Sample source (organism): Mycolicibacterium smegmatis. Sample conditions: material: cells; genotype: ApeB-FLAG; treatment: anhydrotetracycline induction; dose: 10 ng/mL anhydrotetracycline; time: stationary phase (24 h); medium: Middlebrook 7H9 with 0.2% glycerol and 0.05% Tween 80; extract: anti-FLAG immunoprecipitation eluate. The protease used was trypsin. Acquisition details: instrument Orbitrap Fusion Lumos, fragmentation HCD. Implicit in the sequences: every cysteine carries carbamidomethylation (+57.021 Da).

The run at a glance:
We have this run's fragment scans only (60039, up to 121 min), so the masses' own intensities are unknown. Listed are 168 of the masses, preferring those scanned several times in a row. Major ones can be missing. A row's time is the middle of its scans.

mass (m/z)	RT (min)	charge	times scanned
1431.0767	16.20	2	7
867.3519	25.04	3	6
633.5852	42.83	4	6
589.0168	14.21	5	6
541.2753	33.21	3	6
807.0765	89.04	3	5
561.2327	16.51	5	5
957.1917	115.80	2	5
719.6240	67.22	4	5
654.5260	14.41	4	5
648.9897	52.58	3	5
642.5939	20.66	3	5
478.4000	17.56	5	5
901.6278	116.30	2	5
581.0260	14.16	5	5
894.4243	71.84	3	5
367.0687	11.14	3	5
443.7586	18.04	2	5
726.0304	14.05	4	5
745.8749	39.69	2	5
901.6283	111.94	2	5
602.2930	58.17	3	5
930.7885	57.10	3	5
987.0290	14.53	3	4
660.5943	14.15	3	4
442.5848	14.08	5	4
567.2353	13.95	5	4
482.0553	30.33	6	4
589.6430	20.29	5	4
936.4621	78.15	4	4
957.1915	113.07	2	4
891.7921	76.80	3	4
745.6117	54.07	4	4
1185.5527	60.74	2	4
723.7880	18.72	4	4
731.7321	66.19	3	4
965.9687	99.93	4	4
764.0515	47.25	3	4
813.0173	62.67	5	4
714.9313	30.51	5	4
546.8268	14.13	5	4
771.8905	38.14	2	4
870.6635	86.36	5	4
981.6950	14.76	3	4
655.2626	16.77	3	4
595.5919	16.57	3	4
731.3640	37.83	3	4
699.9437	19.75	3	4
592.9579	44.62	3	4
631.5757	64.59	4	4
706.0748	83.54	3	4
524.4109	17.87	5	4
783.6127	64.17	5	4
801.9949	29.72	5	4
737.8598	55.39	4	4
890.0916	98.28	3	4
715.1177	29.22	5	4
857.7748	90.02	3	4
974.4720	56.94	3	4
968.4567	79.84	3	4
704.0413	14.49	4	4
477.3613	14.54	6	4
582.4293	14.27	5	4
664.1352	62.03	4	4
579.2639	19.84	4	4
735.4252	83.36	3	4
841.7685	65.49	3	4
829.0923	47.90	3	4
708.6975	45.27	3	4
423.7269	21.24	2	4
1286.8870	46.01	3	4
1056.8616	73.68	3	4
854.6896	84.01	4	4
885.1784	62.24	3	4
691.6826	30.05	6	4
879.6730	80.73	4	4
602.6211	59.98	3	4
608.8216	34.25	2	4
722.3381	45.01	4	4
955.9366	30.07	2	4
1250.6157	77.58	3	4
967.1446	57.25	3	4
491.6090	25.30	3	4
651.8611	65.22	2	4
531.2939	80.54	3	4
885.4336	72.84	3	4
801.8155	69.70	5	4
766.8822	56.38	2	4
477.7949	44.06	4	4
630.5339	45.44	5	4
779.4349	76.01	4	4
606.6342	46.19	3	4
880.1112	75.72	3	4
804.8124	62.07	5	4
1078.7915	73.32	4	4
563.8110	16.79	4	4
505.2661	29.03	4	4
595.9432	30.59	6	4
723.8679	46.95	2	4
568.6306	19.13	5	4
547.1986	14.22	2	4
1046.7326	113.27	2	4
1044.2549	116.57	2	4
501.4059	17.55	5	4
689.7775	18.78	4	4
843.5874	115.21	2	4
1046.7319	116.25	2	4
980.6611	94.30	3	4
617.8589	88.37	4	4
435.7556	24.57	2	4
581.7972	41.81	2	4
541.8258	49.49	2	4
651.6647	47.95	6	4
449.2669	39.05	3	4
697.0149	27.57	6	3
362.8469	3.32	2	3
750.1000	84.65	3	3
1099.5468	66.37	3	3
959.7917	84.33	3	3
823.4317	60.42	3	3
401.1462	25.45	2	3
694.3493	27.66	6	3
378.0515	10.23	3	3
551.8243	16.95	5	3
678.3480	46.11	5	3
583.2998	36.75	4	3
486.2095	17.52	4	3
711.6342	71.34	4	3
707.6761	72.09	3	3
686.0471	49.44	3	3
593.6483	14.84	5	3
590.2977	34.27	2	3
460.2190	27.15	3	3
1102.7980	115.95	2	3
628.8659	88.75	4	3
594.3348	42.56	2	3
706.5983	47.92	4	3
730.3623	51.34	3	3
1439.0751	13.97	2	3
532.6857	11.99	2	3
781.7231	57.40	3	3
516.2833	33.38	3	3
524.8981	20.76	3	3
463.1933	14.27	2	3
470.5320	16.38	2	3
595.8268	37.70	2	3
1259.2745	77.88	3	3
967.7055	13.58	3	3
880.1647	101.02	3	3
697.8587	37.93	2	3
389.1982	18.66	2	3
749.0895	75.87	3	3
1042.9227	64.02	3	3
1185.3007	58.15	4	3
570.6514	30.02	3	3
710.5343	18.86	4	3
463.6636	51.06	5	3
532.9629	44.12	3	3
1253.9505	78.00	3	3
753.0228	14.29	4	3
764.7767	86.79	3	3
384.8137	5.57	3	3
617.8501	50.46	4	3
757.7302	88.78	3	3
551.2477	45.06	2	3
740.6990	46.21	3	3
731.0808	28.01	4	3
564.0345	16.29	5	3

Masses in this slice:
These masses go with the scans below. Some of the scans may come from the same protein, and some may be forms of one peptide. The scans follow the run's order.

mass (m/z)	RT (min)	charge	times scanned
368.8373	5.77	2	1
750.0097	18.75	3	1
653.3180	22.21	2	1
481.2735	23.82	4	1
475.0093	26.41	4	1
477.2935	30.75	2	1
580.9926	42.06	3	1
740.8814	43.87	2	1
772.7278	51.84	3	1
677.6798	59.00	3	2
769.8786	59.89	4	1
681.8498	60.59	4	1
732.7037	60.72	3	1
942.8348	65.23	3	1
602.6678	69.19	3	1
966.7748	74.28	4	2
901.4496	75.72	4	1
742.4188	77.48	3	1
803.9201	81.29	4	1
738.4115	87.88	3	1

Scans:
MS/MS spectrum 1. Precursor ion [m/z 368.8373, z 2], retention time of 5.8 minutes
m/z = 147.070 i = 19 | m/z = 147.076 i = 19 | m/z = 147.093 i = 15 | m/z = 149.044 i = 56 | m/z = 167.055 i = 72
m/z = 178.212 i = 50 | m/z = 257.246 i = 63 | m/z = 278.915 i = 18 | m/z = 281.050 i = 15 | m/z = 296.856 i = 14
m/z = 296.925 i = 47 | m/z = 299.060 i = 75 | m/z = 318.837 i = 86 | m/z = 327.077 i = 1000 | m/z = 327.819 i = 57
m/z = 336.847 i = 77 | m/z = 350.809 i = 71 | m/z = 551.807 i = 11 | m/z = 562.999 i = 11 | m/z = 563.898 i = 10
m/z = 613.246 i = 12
Proposed peptide: unknown

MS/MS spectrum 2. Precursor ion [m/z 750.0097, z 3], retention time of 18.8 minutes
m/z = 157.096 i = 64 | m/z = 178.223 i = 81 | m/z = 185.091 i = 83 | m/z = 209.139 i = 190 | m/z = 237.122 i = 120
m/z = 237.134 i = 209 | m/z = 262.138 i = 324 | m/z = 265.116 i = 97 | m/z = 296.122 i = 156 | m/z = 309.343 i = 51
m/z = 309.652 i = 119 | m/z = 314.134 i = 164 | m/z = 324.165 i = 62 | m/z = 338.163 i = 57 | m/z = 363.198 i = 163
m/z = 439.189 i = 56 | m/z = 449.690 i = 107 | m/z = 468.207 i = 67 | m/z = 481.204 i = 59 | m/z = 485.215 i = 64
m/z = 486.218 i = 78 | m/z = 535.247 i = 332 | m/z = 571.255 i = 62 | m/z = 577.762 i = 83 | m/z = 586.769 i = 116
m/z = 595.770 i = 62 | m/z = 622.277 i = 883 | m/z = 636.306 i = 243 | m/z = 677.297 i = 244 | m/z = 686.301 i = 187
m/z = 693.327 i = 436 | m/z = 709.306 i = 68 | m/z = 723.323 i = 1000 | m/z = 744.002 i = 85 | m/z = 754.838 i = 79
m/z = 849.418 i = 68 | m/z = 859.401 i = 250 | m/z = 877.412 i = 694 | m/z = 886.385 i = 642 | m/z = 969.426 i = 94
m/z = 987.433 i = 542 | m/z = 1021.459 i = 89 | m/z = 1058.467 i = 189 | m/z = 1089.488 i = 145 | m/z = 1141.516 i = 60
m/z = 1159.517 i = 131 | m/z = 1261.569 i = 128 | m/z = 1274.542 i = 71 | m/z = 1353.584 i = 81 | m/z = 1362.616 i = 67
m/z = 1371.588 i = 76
Proposed peptide: HVSGPGTGPSPDTATYTSGDRTS
Estimated probability: 0.99
Source protein: Large-conductance mechanosensitive channel (mscL, I7G7T0)
Peak labels: int. PS-CO = 157.096; int. PS = 185.091; a2 = 209.139; int. TY-CO = 237.122; b2 = 237.134; int. TY = 265.116; int. PDT-H2O = 296.122; b7-H2O++ = 309.652; int. PDT = 314.134; b3 = 324.165; b8-H2O++ = 338.163; y3 = 363.198; y9-H2O++ = 485.215; int. PDTAT = 486.218; y5 = 535.247; y11-H2O++ = 571.255; b13-H2O++ = 586.769; b13++ = 595.770; y6 = 622.277; b7 = 636.306; y13-H2O++ = 677.297; y13++ = 686.301; b8 = 693.327; y7 = 723.323; p-H2O+++ = 744.002; a10 = 849.418; b10-H2O = 859.401; b10 = 877.412; y8 = 886.385; y9-H2O = 969.426; y9 = 987.433; b21++ = 1021.459; y10 = 1058.467; b12 = 1089.488; y11-H2O = 1141.516; y11 = 1159.517; b14 = 1261.569; y12 = 1274.542; y13-H2O = 1353.584; b15 = 1362.616; y13 = 1371.588

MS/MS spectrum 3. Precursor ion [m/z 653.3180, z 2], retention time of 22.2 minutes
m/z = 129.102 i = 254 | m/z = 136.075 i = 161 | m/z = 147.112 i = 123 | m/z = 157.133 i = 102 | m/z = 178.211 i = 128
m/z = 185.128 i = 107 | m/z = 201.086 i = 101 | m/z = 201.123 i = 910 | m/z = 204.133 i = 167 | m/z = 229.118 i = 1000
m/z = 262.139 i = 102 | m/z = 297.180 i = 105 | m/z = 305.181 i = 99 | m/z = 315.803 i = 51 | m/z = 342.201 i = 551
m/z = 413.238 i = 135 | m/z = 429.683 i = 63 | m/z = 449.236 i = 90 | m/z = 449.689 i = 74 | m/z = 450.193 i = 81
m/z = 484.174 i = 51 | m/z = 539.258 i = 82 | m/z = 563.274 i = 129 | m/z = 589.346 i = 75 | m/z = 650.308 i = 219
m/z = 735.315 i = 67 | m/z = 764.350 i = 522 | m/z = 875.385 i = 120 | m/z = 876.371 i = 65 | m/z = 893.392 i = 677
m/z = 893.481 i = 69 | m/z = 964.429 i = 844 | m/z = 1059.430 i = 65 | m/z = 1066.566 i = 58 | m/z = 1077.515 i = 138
Proposed peptide: DLLAENSNGSTGK
Estimated probability: 0.99
Source protein: Large-conductance mechanosensitive channel (mscL, I7G7T0)
Peak labels: y1-H2O = 129.102; y1 = 147.112; int. LA-CO = 157.133; int. LA = 185.128; int. AE = 201.086; a2 = 201.123; y2 = 204.133; b2 = 229.118; y3 = 305.181; b3 = 342.201; b4 = 413.238; y5 = 449.236; y11++ = 539.258; y6 = 563.274; y7 = 650.308; y8 = 764.350; y9-H2O = 875.385; y9-NH3 = 876.371; y9 = 893.392; y10 = 964.429; y11 = 1077.515

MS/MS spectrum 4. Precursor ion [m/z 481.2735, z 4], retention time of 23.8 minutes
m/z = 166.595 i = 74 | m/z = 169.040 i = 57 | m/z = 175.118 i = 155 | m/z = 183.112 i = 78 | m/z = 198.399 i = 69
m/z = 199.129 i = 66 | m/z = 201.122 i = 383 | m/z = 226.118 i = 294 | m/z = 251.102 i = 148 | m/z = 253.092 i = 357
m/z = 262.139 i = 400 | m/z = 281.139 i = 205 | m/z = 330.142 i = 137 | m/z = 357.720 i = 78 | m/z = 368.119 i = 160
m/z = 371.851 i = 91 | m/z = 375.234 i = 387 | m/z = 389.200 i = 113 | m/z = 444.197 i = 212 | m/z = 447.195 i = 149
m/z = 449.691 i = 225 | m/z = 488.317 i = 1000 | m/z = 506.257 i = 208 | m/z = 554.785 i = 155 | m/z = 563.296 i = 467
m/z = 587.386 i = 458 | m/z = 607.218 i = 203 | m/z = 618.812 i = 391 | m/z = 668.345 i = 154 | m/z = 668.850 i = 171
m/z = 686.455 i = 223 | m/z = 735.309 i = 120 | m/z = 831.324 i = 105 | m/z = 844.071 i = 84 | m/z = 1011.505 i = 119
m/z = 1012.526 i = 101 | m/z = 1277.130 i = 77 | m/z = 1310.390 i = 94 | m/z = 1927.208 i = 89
Proposed peptide: AKVEKDPENPQVVLTVR
Estimated probability: 0.90
Source protein: DNA-binding response regulator MtrA (mtrA, A0QTK2)
Peak labels: y1 = 175.118; b2-NH3 = 183.112; int. TV = 201.122; int. PQ = 226.118; y3 = 375.234; y4 = 488.317; b9++ = 506.257; b10++ = 554.785; y5 = 587.386; b11++ = 618.812; b12++ = 668.345; b12++ M+1 = 668.850; y6 = 686.455; b9 = 1011.505

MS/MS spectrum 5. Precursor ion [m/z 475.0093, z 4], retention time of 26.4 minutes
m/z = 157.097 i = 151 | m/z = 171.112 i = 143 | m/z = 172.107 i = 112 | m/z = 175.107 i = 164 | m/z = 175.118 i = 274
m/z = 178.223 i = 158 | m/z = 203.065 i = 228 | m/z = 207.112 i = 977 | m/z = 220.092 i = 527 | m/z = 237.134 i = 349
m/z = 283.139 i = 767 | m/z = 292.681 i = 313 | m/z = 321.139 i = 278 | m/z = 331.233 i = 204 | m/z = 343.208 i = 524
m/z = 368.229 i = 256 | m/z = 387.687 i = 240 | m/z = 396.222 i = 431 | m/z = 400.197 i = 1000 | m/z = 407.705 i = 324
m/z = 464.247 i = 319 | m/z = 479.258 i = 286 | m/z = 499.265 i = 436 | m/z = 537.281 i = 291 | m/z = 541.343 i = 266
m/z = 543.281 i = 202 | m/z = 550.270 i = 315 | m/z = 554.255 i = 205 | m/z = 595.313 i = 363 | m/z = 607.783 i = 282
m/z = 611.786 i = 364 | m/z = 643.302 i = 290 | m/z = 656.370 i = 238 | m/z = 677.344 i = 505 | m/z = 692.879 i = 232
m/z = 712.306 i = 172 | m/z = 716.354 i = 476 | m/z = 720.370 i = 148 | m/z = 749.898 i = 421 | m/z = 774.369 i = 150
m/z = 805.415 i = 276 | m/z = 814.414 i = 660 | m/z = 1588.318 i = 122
Proposed peptide: LGVENTDDRKLDVVPAR
Estimated probability: 0.99
Source protein: Transmembrane protein (MSMEG_5468, A0R3G8)
Peak labels: b2 = 171.112; y3++ = 172.107; y1 = 175.118; y3 = 343.208; y5 = 541.343; y14+++ = 543.281; y16+++ = 595.313; y6 = 656.370; y12++ = 692.879; b7-NH3 = 712.306; y13++ = 749.898; y14-H2O++ = 805.415; y14++ = 814.414
Likely interfering peptide: YVHVLADGDIHSSGDLAK (4+), giving y3 = 331.233; b3 = 400.197; b4 = 499.265; y7 = 677.344

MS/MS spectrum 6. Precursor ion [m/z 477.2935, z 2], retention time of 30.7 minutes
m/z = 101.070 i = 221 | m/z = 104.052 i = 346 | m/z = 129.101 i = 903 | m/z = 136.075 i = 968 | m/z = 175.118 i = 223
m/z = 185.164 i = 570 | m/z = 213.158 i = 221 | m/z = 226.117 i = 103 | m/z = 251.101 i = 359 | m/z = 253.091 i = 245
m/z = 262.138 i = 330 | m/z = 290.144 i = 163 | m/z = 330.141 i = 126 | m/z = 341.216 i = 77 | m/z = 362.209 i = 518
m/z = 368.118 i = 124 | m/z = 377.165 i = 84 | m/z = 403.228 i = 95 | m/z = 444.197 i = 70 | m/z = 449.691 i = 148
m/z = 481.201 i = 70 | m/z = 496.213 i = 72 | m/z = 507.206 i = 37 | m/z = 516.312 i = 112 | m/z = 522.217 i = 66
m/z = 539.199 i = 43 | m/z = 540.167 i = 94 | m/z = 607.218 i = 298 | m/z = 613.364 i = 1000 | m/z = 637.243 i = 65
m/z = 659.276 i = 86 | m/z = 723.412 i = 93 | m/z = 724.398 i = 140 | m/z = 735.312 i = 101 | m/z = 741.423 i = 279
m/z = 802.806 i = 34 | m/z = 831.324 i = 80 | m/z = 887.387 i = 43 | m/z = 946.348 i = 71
Proposed peptide: VIQPLIDR
Estimated probability: 0.99
Source protein: Large-conductance mechanosensitive channel (mscL, I7G7T0)
Peak labels: imm. Q = 101.070; y1 = 175.118; a2 = 185.164; b2 = 213.158; int. QP = 226.117; y2 = 290.144; b3 = 341.216; y6-H2O++ = 362.209; y3 = 403.228; y4 = 516.312; y5 = 613.364; y6-H2O = 723.412; y6-NH3 = 724.398; y6 = 741.423

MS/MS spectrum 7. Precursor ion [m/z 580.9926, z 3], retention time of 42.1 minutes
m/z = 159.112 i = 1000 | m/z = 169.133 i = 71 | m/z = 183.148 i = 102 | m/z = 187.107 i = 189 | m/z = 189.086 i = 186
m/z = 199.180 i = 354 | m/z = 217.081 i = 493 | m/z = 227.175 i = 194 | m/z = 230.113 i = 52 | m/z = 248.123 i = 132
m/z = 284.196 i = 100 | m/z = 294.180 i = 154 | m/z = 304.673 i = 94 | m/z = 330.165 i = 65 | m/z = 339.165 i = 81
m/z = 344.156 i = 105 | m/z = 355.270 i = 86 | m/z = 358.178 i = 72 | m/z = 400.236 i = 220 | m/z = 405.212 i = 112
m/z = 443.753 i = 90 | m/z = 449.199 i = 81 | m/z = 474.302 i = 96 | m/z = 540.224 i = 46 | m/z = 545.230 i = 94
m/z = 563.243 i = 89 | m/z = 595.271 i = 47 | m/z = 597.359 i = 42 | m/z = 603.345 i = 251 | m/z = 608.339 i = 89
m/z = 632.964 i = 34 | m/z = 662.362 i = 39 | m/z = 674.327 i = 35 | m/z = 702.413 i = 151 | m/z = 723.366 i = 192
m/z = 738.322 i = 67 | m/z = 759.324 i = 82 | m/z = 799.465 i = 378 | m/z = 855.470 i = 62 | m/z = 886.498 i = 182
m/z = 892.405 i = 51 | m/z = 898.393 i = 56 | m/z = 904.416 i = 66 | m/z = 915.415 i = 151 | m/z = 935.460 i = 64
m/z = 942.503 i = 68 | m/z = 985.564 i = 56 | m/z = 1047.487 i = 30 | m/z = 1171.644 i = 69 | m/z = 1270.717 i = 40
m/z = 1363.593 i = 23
Proposed peptide: IGDGKVWVSPVETVVR
Estimated probability: 0.99
Source protein: Nitrogen regulatory protein P-II (MSMEG_2426, A0QV28)
Peak labels: int. VET = 330.165; y7++ = 400.236; y8++ = 443.753; y4 = 474.302; y5 = 603.345; y6 = 702.413; y7 = 799.465; b8 = 855.470; y8 = 886.498; b9 = 942.503; y9 = 985.564; y10 = 1171.644; y11 = 1270.717
Likely interfering peptide: ILGVDVNSGGTQ (2+), giving b2 = 227.175; y2 = 248.123; b3 = 284.196; y5 = 449.199; y6 = 563.243; b6 = 597.359

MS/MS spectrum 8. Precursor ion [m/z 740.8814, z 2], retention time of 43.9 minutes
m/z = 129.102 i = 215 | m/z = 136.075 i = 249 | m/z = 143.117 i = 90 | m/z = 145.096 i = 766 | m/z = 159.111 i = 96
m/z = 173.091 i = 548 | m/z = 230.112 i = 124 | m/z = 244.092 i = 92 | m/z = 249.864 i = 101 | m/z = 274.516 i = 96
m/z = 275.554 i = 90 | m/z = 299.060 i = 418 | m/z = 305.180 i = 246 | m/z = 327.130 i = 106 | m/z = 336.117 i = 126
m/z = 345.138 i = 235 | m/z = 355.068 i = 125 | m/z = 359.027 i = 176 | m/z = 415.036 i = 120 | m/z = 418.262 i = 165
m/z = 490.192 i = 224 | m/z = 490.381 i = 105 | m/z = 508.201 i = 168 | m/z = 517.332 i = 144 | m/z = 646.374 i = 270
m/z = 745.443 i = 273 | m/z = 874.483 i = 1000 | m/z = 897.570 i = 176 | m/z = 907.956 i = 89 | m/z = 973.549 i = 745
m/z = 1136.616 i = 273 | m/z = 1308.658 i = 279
Proposed peptide: TAGDYVEVEVLGTK
Estimated probability: 0.99
Source protein: Spermidine/putrescine import ATP-binding protein PotA (potA, A0QXF4)
Peak labels: y1-H2O = 129.102; imm. Y = 136.075; a2 = 145.096; b2 = 173.091; b3 = 230.112; int. AGD = 244.092; y3 = 305.180; b4-H2O = 327.130; int. GDY = 336.117; b4 = 345.138; y4 = 418.262; b5-H2O = 490.192; b5 = 508.201; y5 = 517.332; y6 = 646.374; y7 = 745.443; y8 = 874.483; y9 = 973.549; y10 = 1136.616; y12 = 1308.658

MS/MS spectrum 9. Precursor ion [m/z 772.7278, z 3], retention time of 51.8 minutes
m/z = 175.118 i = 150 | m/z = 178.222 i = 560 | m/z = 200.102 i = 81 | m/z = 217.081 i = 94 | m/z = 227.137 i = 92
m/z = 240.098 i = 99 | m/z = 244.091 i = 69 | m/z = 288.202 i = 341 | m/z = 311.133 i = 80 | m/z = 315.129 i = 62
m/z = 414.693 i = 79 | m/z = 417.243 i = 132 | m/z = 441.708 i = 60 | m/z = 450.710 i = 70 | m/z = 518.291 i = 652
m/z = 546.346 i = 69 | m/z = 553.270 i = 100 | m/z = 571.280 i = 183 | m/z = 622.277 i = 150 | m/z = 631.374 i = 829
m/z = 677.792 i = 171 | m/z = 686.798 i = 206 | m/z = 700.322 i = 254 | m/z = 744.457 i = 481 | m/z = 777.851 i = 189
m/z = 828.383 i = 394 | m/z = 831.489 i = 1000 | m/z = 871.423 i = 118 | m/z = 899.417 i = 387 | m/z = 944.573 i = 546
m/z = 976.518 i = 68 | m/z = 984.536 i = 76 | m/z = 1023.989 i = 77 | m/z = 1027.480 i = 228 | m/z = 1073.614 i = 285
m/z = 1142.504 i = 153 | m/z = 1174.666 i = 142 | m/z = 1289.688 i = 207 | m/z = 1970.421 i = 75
Proposed peptide: ERGEVEQAQDTELSILTEIR
Estimated probability: 0.99
Source protein: Large-conductance mechanosensitive channel (mscL, I7G7T0)
Peak labels: y1 = 175.118; int. QA = 200.102; int. DT = 217.081; int. QD = 244.091; y2 = 288.202; int. AQD = 315.129; b7++ = 414.693; y3 = 417.243; y4 = 518.291; b5-H2O = 553.270; b5 = 571.280; b11++ = 622.277; y5 = 631.374; b12-H2O++ = 677.792; b12++ = 686.798; b6 = 700.322; y6 = 744.457; b14-H2O++ = 777.851; b7 = 828.383; y7 = 831.489; a8 = 871.423; b8 = 899.417; y8 = 944.573; b9 = 1027.480; y9 = 1073.614; b10 = 1142.504; y10 = 1174.666; y11 = 1289.688

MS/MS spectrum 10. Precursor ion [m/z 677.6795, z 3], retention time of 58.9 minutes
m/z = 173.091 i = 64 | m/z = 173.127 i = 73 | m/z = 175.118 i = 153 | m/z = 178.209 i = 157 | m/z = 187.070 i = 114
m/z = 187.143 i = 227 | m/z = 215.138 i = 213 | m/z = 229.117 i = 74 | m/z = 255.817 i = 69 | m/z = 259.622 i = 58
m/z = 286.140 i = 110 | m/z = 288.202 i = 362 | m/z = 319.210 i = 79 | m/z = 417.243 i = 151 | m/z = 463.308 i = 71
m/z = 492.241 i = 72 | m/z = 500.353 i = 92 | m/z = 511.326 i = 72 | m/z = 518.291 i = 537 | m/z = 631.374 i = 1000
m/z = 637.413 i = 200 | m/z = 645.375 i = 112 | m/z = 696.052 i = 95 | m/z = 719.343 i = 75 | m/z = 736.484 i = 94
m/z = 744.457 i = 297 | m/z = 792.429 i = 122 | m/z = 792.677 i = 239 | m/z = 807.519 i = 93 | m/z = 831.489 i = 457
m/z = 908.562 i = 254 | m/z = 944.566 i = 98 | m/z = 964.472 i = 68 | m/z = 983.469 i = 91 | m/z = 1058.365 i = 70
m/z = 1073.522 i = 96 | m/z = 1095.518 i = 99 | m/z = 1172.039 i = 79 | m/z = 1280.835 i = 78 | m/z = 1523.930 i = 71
Against scan 9, this peptide measures about 285.14 Da lighter. Recurring here: that scan's y1, y2, y3, y4, y5, y6, y7 and y8. Moved by the same mass: that scan's b5 to 286.140 (b3 here).
Proposed peptide: GEVEQAQDTELSILTEIR
Estimated probability: 0.99
Source protein: Large-conductance mechanosensitive channel (mscL, I7G7T0)
Peak labels: y1 = 175.118; b2 = 187.070; int. LT-CO = 187.143; int. LT = 215.138; int. EV = 229.117; b3 = 286.140; y2 = 288.202; y3 = 417.243; y4 = 518.291; y5 = 631.374; y6 = 744.457; y7 = 831.489; y8 = 944.566

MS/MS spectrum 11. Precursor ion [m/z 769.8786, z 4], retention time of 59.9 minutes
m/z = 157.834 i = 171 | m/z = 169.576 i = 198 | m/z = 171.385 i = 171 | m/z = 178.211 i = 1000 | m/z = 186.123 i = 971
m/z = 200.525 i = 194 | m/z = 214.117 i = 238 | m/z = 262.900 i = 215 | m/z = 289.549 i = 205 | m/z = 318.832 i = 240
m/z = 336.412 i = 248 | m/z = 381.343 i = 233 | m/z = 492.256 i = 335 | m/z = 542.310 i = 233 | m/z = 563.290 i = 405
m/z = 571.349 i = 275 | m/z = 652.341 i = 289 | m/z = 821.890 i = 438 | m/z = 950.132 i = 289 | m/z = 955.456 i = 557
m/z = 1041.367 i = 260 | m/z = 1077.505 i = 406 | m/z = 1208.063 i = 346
Proposed peptide: NVNTVFQHYALFPHMTVWDNVAYGPR
Estimated probability: 0.60
Source protein: Spermidine/putrescine import ATP-binding protein PotA (potA, A0QXF4), if the peptide is right
Peak labels: a2 = 186.123; b2 = 214.117; y4 = 492.256; y5 = 563.290; y14++ = 821.890; y9 = 1077.505; b20++ = 1208.063

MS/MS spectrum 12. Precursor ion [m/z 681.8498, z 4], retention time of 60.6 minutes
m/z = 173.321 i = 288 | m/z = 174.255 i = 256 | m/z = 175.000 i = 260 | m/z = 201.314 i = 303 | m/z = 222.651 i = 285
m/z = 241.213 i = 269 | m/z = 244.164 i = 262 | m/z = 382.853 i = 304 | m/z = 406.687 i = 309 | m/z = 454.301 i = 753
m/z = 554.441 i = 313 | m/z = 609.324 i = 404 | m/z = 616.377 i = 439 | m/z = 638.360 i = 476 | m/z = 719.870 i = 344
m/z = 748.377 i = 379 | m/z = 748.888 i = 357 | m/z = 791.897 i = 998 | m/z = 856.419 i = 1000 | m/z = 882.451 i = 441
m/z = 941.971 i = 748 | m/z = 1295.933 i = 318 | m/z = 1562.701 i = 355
Proposed peptide: TDTVDVVLGLESGADDYVMKPFKPK
Estimated probability: 0.90
Source protein: DNA-binding response regulator MtrA (mtrA, A0QTK2)
Peak labels: y2 = 244.164; y5 = 616.377; y12++ = 719.870; y13++ = 748.377; y14++ = 791.897; y15++ = 856.419; b9-H2O = 882.451

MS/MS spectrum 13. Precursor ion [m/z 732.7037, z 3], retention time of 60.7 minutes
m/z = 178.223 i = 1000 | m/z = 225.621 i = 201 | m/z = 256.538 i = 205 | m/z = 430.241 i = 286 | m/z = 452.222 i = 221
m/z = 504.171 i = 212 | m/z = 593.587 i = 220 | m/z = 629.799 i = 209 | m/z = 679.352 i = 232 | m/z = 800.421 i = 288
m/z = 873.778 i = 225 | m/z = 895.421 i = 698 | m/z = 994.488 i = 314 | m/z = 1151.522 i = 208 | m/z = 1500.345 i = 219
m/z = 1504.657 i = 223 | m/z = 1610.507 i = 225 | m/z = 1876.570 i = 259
Proposed peptide: TGLEQTGILGMTVSEVQGYGR
Estimated probability: 0.90
Source protein: Nitrogen regulatory protein P-II (MSMEG_2426, A0QV28)
Peak labels: y4 = 452.222; y6 = 679.352; y8 = 895.421; y9 = 994.488

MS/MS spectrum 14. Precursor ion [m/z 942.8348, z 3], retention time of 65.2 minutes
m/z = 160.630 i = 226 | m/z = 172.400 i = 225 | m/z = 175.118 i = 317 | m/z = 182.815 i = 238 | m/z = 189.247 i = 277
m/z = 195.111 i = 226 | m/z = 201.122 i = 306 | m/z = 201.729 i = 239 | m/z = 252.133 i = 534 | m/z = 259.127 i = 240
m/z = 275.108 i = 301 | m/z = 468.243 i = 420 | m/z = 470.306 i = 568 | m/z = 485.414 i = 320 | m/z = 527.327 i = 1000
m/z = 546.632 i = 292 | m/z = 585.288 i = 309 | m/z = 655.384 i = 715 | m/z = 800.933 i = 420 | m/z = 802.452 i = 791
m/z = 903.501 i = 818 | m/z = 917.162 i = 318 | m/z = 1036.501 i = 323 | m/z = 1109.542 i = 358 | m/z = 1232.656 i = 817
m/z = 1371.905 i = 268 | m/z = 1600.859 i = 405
Proposed peptide: VSIDAPTGDVATVPATVTDLTFQGPVVR
Estimated probability: 0.90
Source protein: Spermidine/putrescine import ATP-binding protein PotA (potA, A0QXF4)
Peak labels: y1 = 175.118; int. SI = 201.122; b5-H2O = 468.243; y4 = 470.306; y5 = 527.327; int. PATVTD = 585.288; y6 = 655.384; y15++ = 800.933; y7 = 802.452; y8 = 903.501; b12-H2O = 1109.542; y11 = 1232.656; y15 = 1600.859

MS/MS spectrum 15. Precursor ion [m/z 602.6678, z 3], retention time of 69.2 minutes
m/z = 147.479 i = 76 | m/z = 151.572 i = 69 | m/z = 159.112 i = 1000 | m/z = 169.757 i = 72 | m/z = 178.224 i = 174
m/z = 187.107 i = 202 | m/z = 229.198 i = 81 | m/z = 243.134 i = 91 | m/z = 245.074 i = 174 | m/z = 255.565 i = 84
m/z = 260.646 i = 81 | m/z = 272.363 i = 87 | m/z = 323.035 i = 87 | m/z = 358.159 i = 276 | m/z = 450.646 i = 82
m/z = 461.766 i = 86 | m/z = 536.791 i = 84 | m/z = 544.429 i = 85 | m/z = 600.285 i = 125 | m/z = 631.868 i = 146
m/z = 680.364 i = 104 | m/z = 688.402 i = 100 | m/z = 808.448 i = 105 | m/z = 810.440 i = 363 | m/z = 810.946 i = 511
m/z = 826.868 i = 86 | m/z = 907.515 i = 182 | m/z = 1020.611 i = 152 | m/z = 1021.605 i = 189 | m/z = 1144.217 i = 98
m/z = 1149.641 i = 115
Proposed peptide: SVDELLEIVKLSDFAK
Estimated probability: 0.99
Source protein: Spermidine/putrescine import ATP-binding protein PotA (potA, A0QXF4)
Peak labels: a2 = 159.112; b2 = 187.107; int. EL = 243.134; int. DE = 245.074; int. DEL = 358.159; y11++ = 631.868; y6 = 680.364; y12++ = 688.402; y7 = 808.448; y14++ = 810.440; y14++ M+1 = 810.946; y8 = 907.515; y9 = 1020.611; y10 = 1149.641

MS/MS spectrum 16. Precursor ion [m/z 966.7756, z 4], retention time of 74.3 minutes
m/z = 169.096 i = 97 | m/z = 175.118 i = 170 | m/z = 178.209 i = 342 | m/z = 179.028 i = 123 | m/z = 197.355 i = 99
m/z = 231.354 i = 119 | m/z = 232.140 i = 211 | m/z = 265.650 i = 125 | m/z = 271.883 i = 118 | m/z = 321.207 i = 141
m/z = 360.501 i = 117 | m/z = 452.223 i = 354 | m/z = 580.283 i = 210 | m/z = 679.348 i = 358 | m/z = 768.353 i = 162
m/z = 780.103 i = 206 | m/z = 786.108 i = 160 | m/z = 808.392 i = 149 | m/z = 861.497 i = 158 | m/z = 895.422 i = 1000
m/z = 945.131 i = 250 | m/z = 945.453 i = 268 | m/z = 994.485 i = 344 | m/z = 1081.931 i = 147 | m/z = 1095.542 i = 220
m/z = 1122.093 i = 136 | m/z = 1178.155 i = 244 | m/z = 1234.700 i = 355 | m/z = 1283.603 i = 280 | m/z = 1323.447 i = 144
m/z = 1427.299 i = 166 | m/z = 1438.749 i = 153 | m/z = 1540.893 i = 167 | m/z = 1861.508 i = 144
Against scan 13, this peptide measures about 1667.98 Da heavier. Shared peaks include that scan's y4, y6, y8 and y9.
Proposed peptide: LITAIVKPFTLEDVKTGLEQTGILGMTVSEVQGYGR
Estimated probability: 0.90
Source protein: Nitrogen regulatory protein P-II (MSMEG_2426, A0QV28)
Peak labels: y1 = 175.118; y2 = 232.140; y4 = 452.223; y5 = 580.283; y6 = 679.348; y7 = 808.392; y8 = 895.422; y9 = 994.485; y10 = 1095.542; b22++ = 1178.155; b23++ = 1234.700; y12 = 1283.603; b27-NH3++ = 1427.299; b14 = 1540.893

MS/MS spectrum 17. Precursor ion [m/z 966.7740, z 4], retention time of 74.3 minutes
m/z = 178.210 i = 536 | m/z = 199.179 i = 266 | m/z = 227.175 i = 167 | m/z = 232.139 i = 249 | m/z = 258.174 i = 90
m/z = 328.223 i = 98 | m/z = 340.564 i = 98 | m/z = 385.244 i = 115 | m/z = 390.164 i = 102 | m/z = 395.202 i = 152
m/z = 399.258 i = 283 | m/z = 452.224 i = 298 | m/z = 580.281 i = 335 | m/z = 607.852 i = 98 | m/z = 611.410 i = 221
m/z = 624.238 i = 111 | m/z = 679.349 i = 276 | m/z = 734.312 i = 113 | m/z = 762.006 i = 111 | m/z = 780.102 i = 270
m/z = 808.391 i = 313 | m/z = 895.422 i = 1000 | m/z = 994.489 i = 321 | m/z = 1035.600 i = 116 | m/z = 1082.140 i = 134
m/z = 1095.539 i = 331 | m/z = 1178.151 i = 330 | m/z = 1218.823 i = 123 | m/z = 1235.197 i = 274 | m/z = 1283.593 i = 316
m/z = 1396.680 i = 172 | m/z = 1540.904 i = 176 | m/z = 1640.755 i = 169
The same precursor as scan 16 and at about the same time. Shared peaks include scan 16's y4, y5, y6, y7, y8, y9, y10 and y12.
Proposed peptide: LITAIVKPFTLEDVKTGLEQTGILGMTVSEVQGYGR
Estimated probability: 0.90
Source protein: Nitrogen regulatory protein P-II (MSMEG_2426, A0QV28)
Peak labels: a2 = 199.179; b2 = 227.175; y2 = 232.139; b3 = 328.223; int. TAIV = 385.244; y3 = 395.202; b4 = 399.258; y4 = 452.224; y5 = 580.281; b6 = 611.410; y6 = 679.349; y7 = 808.391; y8 = 895.422; y9 = 994.489; y10 = 1095.539; b22++ = 1178.151; y12 = 1283.593; y13 = 1396.680; b14 = 1540.904

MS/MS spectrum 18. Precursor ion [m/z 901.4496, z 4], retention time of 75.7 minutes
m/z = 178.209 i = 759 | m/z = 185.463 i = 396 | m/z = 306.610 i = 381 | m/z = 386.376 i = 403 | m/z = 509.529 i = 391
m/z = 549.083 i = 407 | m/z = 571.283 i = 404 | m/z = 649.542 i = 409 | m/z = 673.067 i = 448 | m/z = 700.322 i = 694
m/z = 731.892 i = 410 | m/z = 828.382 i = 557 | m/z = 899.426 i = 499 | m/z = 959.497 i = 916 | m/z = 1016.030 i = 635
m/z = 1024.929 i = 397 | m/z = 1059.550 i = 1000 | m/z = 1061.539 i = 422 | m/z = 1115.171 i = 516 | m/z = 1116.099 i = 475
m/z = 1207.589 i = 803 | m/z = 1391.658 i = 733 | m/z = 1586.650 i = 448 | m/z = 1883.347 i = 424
Against scan 9, this peptide measures about 1286.61 Da heavier. Shared peaks include scan 9's b5, b6, b7 and b8.
Proposed peptide: ERGEVEQAQDTELSILTEIRDLLAENSNGSTGK
Estimated probability: 0.90
Source protein: Large-conductance mechanosensitive channel (mscL, I7G7T0)
Peak labels: b5 = 571.283; b6 = 700.322; b7 = 828.382; b8 = 899.426; y18++ = 959.497; y19++ = 1016.030; y20++ = 1059.550; y21++ = 1116.099

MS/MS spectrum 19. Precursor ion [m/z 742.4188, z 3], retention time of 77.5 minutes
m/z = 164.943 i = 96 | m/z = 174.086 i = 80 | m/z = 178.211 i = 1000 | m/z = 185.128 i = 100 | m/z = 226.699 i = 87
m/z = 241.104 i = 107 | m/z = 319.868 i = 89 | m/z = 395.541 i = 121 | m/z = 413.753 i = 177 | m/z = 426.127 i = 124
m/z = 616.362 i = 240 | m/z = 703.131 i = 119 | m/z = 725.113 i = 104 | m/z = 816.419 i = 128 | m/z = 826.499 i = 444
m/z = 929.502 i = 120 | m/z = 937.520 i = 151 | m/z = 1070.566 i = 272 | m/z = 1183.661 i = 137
Proposed peptide: ALVNYPSALLLDEPLGALDLK
Estimated probability: 0.90
Source protein: Spermidine/putrescine import ATP-binding protein PotA (potA, A0QXF4)
Peak labels: b2 = 185.128; y8++ = 413.753; y6 = 616.362; b8 = 816.419; y8 = 826.499; b9 = 929.502; y10 = 1070.566

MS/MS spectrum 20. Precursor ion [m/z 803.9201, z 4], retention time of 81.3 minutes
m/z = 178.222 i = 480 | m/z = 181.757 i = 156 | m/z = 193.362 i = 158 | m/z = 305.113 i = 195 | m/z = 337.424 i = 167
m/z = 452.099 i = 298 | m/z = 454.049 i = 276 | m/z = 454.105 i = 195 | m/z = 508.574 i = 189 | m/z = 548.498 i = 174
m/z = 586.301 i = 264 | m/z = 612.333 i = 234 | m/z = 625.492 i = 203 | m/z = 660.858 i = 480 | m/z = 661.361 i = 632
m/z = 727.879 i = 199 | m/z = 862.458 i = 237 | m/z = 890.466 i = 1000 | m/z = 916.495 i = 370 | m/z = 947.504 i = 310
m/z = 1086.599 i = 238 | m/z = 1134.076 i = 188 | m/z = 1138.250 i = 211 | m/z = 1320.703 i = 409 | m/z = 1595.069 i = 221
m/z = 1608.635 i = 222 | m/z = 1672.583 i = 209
Proposed peptide: FDGAESILLATAMLGATVMPHAVYLHSGLAR
Estimated probability: 0.60
Source protein: Divalent metal cation transporter MntH (mntH, A0R3T6), if the peptide is right
Peak labels: y11++ = 612.333; y12++ = 660.858; y12++ M+1 = 661.361; y17++ = 890.466; y8 = 916.495; y10 = 1086.599; y22++ = 1134.076; y12 = 1320.703

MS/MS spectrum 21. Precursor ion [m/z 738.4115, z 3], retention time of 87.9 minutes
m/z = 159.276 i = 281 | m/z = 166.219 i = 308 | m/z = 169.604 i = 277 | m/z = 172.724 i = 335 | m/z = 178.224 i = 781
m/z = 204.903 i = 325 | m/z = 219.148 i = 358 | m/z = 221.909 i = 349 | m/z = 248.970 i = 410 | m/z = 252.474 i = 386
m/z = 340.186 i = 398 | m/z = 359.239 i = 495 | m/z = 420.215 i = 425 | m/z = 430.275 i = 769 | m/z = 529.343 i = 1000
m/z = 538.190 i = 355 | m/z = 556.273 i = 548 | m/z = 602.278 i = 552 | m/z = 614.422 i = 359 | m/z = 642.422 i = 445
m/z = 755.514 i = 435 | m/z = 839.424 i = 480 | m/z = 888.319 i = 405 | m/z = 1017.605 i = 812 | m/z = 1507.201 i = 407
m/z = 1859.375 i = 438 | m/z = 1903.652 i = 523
Proposed peptide: QGEQISLTPLEFDLLVALAR
Estimated probability: 0.90
Source protein: DNA-binding response regulator MtrA (mtrA, A0QTK2)
Peak labels: int. PLE = 340.186; y3 = 359.239; y4 = 430.275; y5 = 529.343; b5 = 556.273; int. PLEFD = 602.278; y6 = 642.422; y7 = 755.514; b8-H2O = 839.424; y9 = 1017.605

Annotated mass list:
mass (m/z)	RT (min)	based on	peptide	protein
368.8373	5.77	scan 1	unknown	-
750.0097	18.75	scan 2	HVSGPGTGPSPDTATYTSGDRTS	mscL
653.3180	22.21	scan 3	DLLAENSNGSTGK	mscL
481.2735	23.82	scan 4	AKVEKDPENPQVVLTVR	mtrA
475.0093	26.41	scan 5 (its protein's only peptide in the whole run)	LGVENTDDRKLDVVPAR	Transmembrane protein (A0R3G8) (rests on one peptide)
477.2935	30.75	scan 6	VIQPLIDR	mscL
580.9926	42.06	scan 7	IGDGKVWVSPVETVVR	Nitrogen regulatory protein P-II (A0QV28)
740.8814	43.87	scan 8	TAGDYVEVEVLGTK	potA
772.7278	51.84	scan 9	ERGEVEQAQDTELSILTEIR	mscL
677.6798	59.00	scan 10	GEVEQAQDTELSILTEIR	mscL
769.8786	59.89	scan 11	NVNTVFQHYALFPHMTVWDNVAYGPR (uncertain)	potA, if the peptide is right
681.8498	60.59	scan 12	TDTVDVVLGLESGADDYVMKPFKPK	mtrA
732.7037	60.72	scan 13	TGLEQTGILGMTVSEVQGYGR	Nitrogen regulatory protein P-II (A0QV28)
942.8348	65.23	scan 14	VSIDAPTGDVATVPATVTDLTFQGPVVR	potA
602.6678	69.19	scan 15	SVDELLEIVKLSDFAK	potA
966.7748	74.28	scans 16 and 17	LITAIVKPFTLEDVKTGLEQTGILGMTVSEVQGYGR	Nitrogen regulatory protein P-II (A0QV28)
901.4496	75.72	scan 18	ERGEVEQAQDTELSILTEIRDLLAENSNGSTGK	mscL
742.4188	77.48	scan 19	ALVNYPSALLLDEPLGALDLK	potA
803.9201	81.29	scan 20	FDGAESILLATAMLGATVMPHAVYLHSGLAR (uncertain)	mntH, if the peptide is right
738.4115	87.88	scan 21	QGEQISLTPLEFDLLVALAR	mtrA

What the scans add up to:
- Scans 2, 3, 6, 9, 10 and 18: 6 peptides of Large-conductance mechanosensitive channel (mscL, I7G7T0). These scans cover residues 38-45 and 101-156 of its 156 residues.
- Scans 4, 12 and 21: 3 peptides of DNA-binding response regulator MtrA (mtrA, A0QTK2). These scans cover residues 86-110, 148-167 and 203-219 of its 228 residues.
- Scans 7, 13, 16 and 17: 3 peptides of Nitrogen regulatory protein P-II (MSMEG_2426, A0QV28). These scans cover residues 3-38 and 86-101 of its 112 residues.
- Scans 8, 14, 15 and 19: 4 peptides of Spermidine/putrescine import ATP-binding protein PotA (potA, A0QXF4). These scans cover residues 160-175, 194-214, 295-308 and 335-362 of its 422 residues. Scan 11 may belong here too.